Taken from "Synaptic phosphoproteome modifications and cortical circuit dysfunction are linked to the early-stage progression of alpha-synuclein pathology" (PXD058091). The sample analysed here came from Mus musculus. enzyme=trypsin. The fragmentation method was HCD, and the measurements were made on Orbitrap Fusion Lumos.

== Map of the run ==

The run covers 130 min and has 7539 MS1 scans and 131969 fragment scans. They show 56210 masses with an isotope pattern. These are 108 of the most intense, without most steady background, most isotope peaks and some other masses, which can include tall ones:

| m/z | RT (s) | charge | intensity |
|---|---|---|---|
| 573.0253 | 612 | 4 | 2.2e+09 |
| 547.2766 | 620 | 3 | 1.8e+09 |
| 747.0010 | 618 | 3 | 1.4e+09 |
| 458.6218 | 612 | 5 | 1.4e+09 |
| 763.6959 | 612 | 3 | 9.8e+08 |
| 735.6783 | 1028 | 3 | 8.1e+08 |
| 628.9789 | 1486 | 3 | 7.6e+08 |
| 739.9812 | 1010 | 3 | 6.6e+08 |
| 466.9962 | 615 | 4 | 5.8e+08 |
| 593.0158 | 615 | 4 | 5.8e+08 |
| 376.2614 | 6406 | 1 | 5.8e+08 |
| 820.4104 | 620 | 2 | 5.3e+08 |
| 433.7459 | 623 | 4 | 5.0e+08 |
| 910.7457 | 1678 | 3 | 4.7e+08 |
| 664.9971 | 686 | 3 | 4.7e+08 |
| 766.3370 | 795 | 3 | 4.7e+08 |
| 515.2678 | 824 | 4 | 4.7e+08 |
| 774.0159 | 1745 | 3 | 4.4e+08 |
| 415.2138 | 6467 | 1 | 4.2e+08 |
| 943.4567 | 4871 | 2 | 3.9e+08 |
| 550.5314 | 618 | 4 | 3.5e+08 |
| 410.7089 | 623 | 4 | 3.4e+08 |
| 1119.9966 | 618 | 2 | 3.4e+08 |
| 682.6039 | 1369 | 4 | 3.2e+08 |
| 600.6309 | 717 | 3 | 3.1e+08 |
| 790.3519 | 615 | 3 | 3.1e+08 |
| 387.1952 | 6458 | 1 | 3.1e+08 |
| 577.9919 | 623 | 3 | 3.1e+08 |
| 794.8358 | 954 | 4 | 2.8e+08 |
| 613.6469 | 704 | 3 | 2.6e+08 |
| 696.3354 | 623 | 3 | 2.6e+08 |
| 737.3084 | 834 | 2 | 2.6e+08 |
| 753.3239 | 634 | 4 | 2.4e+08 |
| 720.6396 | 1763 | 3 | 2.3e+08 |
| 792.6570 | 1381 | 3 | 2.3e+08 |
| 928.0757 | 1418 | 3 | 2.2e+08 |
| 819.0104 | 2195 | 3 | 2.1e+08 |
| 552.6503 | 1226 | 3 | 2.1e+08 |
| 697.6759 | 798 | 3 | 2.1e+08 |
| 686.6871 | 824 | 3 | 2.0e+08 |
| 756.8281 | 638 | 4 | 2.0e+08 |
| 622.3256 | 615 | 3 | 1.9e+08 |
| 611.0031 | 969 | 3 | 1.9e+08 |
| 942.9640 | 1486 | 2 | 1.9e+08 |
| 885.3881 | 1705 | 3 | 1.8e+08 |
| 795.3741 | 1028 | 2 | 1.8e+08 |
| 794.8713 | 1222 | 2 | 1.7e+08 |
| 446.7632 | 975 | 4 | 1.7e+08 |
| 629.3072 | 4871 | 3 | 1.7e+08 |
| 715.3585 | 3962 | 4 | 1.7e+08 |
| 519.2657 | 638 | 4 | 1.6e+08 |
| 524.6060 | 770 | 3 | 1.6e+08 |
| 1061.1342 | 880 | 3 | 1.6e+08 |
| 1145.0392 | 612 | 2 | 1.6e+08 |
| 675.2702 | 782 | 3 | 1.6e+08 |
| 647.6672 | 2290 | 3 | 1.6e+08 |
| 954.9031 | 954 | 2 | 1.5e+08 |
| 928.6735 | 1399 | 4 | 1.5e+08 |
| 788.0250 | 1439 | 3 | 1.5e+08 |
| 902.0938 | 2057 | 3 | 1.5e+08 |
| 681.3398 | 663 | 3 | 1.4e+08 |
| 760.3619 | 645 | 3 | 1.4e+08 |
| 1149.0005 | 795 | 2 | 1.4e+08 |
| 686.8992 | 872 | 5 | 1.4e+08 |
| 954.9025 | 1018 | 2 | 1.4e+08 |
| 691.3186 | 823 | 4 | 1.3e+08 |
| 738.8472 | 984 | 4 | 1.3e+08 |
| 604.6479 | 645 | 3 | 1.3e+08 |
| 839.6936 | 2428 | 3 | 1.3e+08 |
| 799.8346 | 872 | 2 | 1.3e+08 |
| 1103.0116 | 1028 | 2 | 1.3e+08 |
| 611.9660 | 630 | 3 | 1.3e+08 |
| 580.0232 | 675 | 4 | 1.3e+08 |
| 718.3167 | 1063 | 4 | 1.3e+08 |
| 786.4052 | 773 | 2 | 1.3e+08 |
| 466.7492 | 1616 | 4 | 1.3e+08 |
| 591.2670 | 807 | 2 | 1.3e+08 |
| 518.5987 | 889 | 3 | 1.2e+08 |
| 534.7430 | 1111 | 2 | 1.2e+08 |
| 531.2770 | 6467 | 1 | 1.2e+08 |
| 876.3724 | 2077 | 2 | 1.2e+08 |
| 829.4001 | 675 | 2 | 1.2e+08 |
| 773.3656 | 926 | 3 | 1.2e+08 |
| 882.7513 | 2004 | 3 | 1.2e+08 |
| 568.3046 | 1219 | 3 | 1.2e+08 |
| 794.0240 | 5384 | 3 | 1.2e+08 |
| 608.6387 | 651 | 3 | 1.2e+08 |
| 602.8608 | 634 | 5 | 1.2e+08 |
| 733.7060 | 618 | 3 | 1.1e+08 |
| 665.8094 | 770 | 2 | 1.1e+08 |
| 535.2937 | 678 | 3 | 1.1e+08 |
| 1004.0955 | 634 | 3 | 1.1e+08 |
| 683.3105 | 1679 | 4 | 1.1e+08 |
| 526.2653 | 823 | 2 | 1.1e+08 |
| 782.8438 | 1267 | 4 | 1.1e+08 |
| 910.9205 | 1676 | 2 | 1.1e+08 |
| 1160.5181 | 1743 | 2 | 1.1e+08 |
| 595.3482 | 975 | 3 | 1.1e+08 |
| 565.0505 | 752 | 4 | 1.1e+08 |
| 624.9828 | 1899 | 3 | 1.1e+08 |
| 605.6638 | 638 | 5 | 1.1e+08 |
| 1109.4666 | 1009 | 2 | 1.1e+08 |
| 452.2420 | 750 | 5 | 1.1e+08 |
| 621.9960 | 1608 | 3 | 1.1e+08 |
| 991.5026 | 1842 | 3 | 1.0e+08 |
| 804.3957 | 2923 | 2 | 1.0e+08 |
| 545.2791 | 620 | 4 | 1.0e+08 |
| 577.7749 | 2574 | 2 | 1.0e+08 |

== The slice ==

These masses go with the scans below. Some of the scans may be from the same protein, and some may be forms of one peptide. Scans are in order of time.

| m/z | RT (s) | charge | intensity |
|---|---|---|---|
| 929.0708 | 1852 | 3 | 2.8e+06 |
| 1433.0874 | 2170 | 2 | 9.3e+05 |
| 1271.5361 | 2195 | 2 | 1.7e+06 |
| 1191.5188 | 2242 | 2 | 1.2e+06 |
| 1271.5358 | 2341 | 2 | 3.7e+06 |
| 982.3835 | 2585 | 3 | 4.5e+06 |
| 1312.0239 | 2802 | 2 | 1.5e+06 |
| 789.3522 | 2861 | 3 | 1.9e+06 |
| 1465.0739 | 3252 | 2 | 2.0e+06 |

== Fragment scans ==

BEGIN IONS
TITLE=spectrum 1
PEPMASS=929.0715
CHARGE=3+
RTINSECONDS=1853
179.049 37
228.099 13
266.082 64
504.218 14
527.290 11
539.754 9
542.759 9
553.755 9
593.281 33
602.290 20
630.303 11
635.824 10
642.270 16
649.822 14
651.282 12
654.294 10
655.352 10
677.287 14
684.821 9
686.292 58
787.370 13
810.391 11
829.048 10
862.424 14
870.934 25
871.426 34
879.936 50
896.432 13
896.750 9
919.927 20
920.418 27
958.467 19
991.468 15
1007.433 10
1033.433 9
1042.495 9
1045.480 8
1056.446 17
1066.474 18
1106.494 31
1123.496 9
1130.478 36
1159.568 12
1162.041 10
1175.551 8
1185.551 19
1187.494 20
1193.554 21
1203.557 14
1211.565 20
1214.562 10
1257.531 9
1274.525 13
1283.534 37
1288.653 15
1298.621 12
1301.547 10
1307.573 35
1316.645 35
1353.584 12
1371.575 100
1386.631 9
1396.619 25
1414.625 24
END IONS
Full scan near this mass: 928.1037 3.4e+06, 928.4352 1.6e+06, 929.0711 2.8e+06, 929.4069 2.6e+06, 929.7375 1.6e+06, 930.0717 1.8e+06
Proposed peptide: SRTLS[Phospho]QSSESGTLPSGPPGHTM[Oxidation]EVSC[Carbamidomethyl]
Assignment confidence: 45%
Other possibilities: SRT[Phospho]LSQSSESGTLPSGPPGHTM[Oxidation]EVSC[Carbamidomethyl] (15%); SRTLSQS[Phospho]SESGTLPSGPPGHTM[Oxidation]EVSC[Carbamidomethyl] (10%); S[Phospho]RTLSQSSESGTLPSGPPGHTM[Oxidation]EVSC[Carbamidomethyl] (10%)
Protein: Protein NDRG2 (Ndrg2, Q9QYG0)
Peak labels for the leading candidate: y1 179.049; y2 266.082; b5-H3PO4 527.290; b12-H3PO4²⁺ 602.290; b12-H2O²⁺ 642.270; b12²⁺ 651.282; y13-CH4SO²⁺ 654.294; b6-H3PO4 655.352; y13-H2O²⁺ 677.287; y13²⁺ 686.292; b9-H3PO4 958.467; b9 1056.446; y10-CH4SO 1066.474; y11-CH4SO 1123.496; y10 1130.478; b23-H3PO4²⁺ 1162.041; y11 1187.494; b12-H3PO4 1203.557; b24-H3PO4²⁺ 1211.565; y12 1274.525; b12-H2O 1283.534; b12 1301.547; y13-CH4SO 1307.573; b13-H3PO4 1316.645; y13-H2O 1353.584; y13 1371.575; a13 1386.631; b13-H2O 1396.619; b13 1414.625

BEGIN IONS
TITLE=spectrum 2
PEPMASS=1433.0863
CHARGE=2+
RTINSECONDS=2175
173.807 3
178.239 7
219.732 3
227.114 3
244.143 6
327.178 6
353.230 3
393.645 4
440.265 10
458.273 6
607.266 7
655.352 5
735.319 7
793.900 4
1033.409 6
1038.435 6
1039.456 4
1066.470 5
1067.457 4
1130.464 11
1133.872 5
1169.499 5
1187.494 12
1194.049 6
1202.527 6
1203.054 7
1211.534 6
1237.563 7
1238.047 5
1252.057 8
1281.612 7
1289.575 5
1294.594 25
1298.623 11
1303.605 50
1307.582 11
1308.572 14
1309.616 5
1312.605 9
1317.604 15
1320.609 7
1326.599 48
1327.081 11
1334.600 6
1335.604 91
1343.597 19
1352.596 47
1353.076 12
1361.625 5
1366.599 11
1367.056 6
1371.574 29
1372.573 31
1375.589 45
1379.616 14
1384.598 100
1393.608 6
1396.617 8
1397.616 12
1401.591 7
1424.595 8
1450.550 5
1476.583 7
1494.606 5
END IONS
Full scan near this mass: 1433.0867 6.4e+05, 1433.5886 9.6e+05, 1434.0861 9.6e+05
Proposed peptide: S[Phospho]RTLS[Phospho]QSSESGTLPSGPPGHTM[Oxidation]EVSC[Carbamidomethyl]
Assignment confidence: 35%
Other possibilities: S[Phospho]RTLSQSS[Phospho]ESGTLPSGPPGHTM[Oxidation]EVSC[Carbamidomethyl] (25%); S[Phospho]RTLSQS[Phospho]SESGTLPSGPPGHTM[Oxidation]EVSC[Carbamidomethyl] (15%); S[Phospho]RTLSQSSES[Phospho]GTLPSGPPGHTM[Oxidation]EVSC[Carbamidomethyl] (5%)
Protein: Protein NDRG2 (Ndrg2, Q9QYG0)
Peak labels for the leading candidate: b3-H3PO4 327.178; b4-H3PO4 440.265; b5-H3PO4 607.266; b6-H3PO4 735.319; y9 1033.409; b9-H3PO4 1038.435; y10-CH4SO 1066.470; y10 1130.464; y11-H2O 1169.499; y11 1187.494; y13-CH4SO 1307.582; y13 1371.574; y13 M+1 1372.573; b13-H3PO4 1396.617; b13-H3PO4 M+1 1397.616; precursor-NH3²⁺ 1424.595; b13-H2O 1476.583; b13 1494.606

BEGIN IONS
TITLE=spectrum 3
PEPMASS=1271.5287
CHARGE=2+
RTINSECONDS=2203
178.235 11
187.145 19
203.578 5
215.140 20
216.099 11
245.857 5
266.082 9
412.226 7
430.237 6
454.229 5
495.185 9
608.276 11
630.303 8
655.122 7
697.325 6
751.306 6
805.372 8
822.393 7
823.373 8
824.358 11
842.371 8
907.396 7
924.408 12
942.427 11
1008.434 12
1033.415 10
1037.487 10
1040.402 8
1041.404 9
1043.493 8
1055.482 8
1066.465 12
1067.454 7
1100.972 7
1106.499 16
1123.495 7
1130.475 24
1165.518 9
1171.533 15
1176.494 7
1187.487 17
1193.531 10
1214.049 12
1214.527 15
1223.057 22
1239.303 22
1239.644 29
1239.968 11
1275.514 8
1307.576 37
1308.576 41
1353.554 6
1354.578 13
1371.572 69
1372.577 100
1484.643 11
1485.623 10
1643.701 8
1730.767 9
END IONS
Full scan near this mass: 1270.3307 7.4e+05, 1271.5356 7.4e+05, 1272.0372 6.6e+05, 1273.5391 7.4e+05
Proposed peptide: TLSQSSES[Phospho]GTLPSGPPGHTM[Oxidation]EVSC[Carbamidomethyl]
Assignment confidence: 35%
Other possibilities: TLSQSS[Phospho]ESGTLPSGPPGHTM[Oxidation]EVSC[Carbamidomethyl] (20%); TLSQS[Phospho]SESGTLPSGPPGHTM[Oxidation]EVSC[Carbamidomethyl] (20%); TLSQSSESGT[Phospho]LPSGPPGHTM[Oxidation]EVSC[Carbamidomethyl] (5%)
Protein: Protein NDRG2 (Ndrg2, Q9QYG0)
Peak labels for the leading candidate: a2 187.145; b2 215.140; y2 266.082; b4-H2O 412.226; y9 1033.415; b10-H2O 1040.402; b10-H2O M+1 1041.404; y10-CH4SO 1066.465; y11-CH4SO 1123.495; y10 1130.475; y11 1187.487; y13-CH4SO 1307.576; y13-CH4SO M+1 1308.576; y13-H2O 1353.554; y13 1371.572; y13 M+1 1372.577

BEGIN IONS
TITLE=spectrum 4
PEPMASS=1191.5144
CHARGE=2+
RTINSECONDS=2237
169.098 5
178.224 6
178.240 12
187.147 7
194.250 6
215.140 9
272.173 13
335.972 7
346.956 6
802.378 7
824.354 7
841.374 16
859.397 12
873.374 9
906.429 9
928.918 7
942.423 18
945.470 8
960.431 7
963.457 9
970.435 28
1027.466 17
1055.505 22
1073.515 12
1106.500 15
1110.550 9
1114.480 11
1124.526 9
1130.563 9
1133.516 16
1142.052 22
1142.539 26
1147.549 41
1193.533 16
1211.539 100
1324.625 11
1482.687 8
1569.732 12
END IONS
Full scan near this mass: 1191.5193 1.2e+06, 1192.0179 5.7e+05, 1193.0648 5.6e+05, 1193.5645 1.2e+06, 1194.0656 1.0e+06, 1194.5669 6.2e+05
Proposed peptide: TLS[Phospho]QSSESGTLPSGPPGHTM[Oxidation]EVS
Assignment confidence: 40%
Other possibilities: TLSQS[Phospho]SESGTLPSGPPGHTM[Oxidation]EVS (30%); TLSQSS[Phospho]ESGTLPSGPPGHTM[Oxidation]EVS (15%)
Protein: Protein NDRG2 (Ndrg2, Q9QYG0)
Peak labels for the leading candidate: a2 187.147; b2 215.140; y8 873.374; y9-CH4SO 906.429; b19-H2O²⁺ 942.423; b10-H3PO4 960.431; y10-CH4SO 963.457; y9 970.435; y10 1027.466; b11-H3PO4 1073.515; y11 1114.480; precursor-H3PO4²⁺ 1142.539; y12-CH4SO 1147.549; y12-H2O 1193.533; y12 1211.539; y13 1324.625; y15 1482.687; y16 1569.732

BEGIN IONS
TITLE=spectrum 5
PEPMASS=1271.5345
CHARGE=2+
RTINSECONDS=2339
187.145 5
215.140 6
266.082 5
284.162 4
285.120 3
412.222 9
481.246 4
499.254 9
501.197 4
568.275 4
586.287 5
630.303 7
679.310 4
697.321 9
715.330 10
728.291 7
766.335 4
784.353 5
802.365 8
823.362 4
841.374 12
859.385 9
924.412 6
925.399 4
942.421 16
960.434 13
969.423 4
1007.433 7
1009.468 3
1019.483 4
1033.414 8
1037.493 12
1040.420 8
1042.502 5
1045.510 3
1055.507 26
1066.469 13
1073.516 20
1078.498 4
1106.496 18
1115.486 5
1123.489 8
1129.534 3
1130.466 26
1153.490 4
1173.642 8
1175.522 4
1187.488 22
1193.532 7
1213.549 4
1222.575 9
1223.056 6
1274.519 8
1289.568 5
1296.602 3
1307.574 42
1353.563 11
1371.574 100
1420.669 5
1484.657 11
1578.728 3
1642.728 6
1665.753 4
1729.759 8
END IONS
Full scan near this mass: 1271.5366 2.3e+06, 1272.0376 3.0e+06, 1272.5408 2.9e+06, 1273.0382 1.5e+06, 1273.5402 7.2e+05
Proposed peptide: TLS[Phospho]QSSESGTLPSGPPGHTM[Oxidation]EVSC[Carbamidomethyl]
Assignment confidence: 45%
Other possibilities: TLSQS[Phospho]SESGTLPSGPPGHTM[Oxidation]EVSC[Carbamidomethyl] (30%); TLSQSS[Phospho]ESGTLPSGPPGHTM[Oxidation]EVSC[Carbamidomethyl] (20%)
Protein: Protein NDRG2 (Ndrg2, Q9QYG0)
Peak labels for the leading candidate: a2 187.145; b2 215.140; y2 266.082; b3-H3PO4 284.162; b4-H3PO4 412.222; b5-H3PO4 499.254; b6-H3PO4 586.287; b7-H3PO4 715.330; y15-H2O²⁺ 784.353; b8-H3PO4 802.365; b9-H3PO4 859.385; b19-H2O²⁺ 942.421; b10-H3PO4 960.434; y9 1033.414; y10-CH4SO 1066.469; b11-H3PO4 1073.516; y22-H3PO4²⁺ 1115.486; y11-CH4SO 1123.489; y10 1130.466; b11-H2O 1153.490; y11 1187.488; y12 1274.519; y13-CH4SO 1307.574; y13-H2O 1353.563; y13 1371.574; y14 1484.657; y16-CH4SO 1578.728; y16 1642.728; y17-CH4SO 1665.753; y17 1729.759

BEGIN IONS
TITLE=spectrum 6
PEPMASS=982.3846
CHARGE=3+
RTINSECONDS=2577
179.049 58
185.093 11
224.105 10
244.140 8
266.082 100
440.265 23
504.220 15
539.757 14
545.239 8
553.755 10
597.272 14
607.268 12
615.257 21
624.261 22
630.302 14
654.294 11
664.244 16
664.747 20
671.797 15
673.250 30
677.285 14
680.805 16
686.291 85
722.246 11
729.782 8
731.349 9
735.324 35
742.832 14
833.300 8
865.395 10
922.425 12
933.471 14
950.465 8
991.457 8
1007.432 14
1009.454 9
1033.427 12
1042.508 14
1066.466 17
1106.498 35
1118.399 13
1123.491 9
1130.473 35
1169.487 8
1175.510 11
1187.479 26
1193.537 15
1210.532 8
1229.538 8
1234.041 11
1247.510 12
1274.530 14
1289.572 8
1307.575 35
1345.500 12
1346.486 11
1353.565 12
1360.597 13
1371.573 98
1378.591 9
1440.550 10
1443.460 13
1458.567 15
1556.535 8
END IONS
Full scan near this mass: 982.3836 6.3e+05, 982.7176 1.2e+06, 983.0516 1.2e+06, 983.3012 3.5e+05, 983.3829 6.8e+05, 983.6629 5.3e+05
Proposed peptide: SRT[Phospho]LS[Phospho]QS[Phospho]SESGTLPSGPPGHTM[Oxidation]EVSC[Carbamidomethyl]
Assignment confidence: 40%
Other possibilities: SRT[Phospho]LS[Phospho]QSS[Phospho]ESGTLPSGPPGHTM[Oxidation]EVSC[Carbamidomethyl] (20%); S[Phospho]RTLS[Phospho]QS[Phospho]SESGTLPSGPPGHTM[Oxidation]EVSC[Carbamidomethyl] (15%); S[Phospho]RTLS[Phospho]QSS[Phospho]ESGTLPSGPPGHTM[Oxidation]EVSC[Carbamidomethyl] (10%)
Protein: Protein NDRG2 (Ndrg2, Q9QYG0)
Peak labels for the leading candidate: y1 179.049; internal PS 185.093; b2 244.140; y2 266.082; b4-H3PO4 440.265; b5-H3PO4 607.268; y13-CH4SO²⁺ 654.294; y13-H2O²⁺ 677.285; y13²⁺ 686.291; b12-H2O²⁺ 722.246; b6-H3PO4 735.324; y14²⁺ 742.832; b6 833.300; y17²⁺ 865.395; y9 1033.427; y10-CH4SO 1066.466; b9-H3PO4 1118.399; y11-CH4SO 1123.491; y10 1130.473; y11-H2O 1169.487; y11 1187.479; y12 1274.530; y13-CH4SO 1307.575; y13-H2O 1353.565; y13 1371.573; b12-H2O 1443.460; b13-H2O 1556.535

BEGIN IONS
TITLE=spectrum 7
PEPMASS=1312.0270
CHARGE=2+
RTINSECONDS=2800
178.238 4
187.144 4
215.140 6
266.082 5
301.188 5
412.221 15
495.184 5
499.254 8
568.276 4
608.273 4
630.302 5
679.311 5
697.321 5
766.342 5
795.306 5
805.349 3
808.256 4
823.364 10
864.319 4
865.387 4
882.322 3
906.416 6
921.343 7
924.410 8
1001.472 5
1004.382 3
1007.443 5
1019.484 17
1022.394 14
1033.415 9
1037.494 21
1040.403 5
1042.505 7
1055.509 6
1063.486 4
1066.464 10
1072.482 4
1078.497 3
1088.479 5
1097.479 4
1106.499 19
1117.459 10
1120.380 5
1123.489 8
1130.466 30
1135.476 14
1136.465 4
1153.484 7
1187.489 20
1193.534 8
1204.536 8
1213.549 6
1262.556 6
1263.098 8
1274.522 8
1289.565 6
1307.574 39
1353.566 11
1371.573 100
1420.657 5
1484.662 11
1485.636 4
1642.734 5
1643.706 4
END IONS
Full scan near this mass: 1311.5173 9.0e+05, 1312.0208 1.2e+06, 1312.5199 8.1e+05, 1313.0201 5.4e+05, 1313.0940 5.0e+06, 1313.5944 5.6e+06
Proposed peptide: TLS[Phospho]QSS[Phospho]ESGTLPSGPPGHTM[Oxidation]EVSC[Carbamidomethyl] with an M+1 precursor
Assignment confidence: 35%
Other possibilities: TLS[Phospho]QSSES[Phospho]GTLPSGPPGHTM[Oxidation]EVSC[Carbamidomethyl] with an M+1 precursor (20%); TLSQS[Phospho]S[Phospho]ESGTLPSGPPGHTM[Oxidation]EVSC[Carbamidomethyl] with an M+1 precursor (15%); TLSQS[Phospho]SES[Phospho]GTLPSGPPGHTM[Oxidation]EVSC[Carbamidomethyl] with an M+1 precursor (10%)
Protein: Protein NDRG2 (Ndrg2, Q9QYG0), if the peptide is right
Peak labels for the leading candidate: a2 187.144; b2 215.140; y2 266.082; b4-H3PO4 412.221; b5-H3PO4 499.254; y17²⁺ 865.387; b8-H3PO4 882.322; y9 1033.415; b10-H3PO4 1040.403; y10-CH4SO 1066.464; y11-CH4SO 1123.489; y10 1130.466; b11-H3PO4 1153.484; y11 1187.489; y12 1274.522; y13-CH4SO 1307.574; y13-H2O 1353.566; y13 1371.573; y14-CH4SO 1420.657; y14 1484.662; y16 1642.734

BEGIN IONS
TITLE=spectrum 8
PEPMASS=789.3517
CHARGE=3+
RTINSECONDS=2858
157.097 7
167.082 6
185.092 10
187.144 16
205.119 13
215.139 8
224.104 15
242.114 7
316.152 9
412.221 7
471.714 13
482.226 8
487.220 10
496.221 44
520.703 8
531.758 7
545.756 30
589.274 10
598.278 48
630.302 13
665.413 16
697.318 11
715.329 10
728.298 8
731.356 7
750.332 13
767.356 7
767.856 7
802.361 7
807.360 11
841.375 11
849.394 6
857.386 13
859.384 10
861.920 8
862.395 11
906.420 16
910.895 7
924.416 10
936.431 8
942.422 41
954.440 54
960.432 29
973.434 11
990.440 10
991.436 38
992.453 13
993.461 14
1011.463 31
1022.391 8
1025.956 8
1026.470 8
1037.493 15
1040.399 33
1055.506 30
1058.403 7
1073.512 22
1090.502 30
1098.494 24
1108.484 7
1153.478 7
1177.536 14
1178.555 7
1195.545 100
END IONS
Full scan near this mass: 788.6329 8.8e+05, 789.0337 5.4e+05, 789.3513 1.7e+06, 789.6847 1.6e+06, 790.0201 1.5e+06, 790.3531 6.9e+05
Proposed peptide: TLS[Phospho]QSSESGTLPSGPPGHTMEVS
Assignment confidence: 35%
Other possibilities: TLSQSS[Phospho]ESGTLPSGPPGHTMEVS (25%); TLSQS[Phospho]SESGTLPSGPPGHTMEVS (25%); TLSQSSES[Phospho]GTLPSGPPGHTMEVS (10%)
Protein: Protein NDRG2 (Ndrg2, Q9QYG0)
Peak labels for the leading candidate: internal PS-CO 157.097; internal PS-H2O 167.082; internal PS 185.092; a2 187.144; y2 205.119; b2 215.139; internal PSG-H2O 224.104; internal PSG 242.114; y3-H2O 316.152; b4-H3PO4 412.221; y12-H2O²⁺ 589.274; y12²⁺ 598.278; b7-H3PO4 715.329; b8-H3PO4 802.361; y8 857.386; b9-H3PO4 859.384; y9-H2O 936.431; b19-H2O²⁺ 942.422; y9 954.440; b10-H3PO4 960.432; y10 1011.463; b10-H2O 1040.399; b10 1058.403; b11-H3PO4 1073.512; y11 1098.494; b11-H2O 1153.478; y12-H2O 1177.536; y12 1195.545

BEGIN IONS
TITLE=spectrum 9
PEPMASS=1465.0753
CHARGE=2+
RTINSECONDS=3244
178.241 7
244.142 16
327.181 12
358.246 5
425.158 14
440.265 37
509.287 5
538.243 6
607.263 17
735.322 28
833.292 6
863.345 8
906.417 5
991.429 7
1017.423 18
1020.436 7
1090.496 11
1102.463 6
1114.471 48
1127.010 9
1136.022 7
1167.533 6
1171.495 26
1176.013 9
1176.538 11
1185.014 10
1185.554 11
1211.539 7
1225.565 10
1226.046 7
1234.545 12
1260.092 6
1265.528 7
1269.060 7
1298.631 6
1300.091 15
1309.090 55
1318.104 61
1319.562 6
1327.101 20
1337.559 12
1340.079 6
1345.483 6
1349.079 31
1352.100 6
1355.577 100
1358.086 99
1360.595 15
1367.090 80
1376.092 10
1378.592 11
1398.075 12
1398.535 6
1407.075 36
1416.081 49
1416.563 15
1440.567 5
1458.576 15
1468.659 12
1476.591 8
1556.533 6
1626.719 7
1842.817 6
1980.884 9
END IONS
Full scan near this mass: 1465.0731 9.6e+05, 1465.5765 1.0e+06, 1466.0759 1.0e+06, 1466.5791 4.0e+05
Proposed peptide: no confident match

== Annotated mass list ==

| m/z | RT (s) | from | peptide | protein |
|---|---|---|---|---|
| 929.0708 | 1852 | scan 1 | SRTLS[Phospho]QSSESGTLPSGPPGHTM[Oxidation]EVSC[Carbamidomethyl] (site uncertain) | Ndrg2 |
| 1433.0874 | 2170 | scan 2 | S[Phospho]RTLS[Phospho]QSSESGTLPSGPPGHTM[Oxidation]EVSC[Carbamidomethyl] (site uncertain) | Ndrg2 |
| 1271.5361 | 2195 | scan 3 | TLSQSSES[Phospho]GTLPSGPPGHTM[Oxidation]EVSC[Carbamidomethyl] (site uncertain) | Ndrg2 |
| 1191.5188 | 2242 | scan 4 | TLS[Phospho]QSSESGTLPSGPPGHTM[Oxidation]EVS (site uncertain) | Ndrg2 |
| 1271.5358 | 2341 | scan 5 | TLS[Phospho]QSSESGTLPSGPPGHTM[Oxidation]EVSC[Carbamidomethyl] (site uncertain) | Ndrg2 |
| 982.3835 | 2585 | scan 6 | SRT[Phospho]LS[Phospho]QS[Phospho]SESGTLPSGPPGHTM[Oxidation]EVSC[Carbamidomethyl] (site uncertain) | Ndrg2 |
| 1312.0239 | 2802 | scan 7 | TLS[Phospho]QSS[Phospho]ESGTLPSGPPGHTM[Oxidation]EVSC[Carbamidomethyl] with an M+1 precursor (only a guess) | Ndrg2, if the peptide is right |
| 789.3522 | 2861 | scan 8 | TLS[Phospho]QSSESGTLPSGPPGHTMEVS (site uncertain) | Ndrg2 |
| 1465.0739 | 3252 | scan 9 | unassigned | - |

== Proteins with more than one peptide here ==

- Scans 1, 2, 3, 4, 5, 6 and 8: 3 peptides of Protein NDRG2 (Ndrg2, Q9QYG0). These scans cover residues 346-371 of its 371 residues. Scan 7 may belong here too.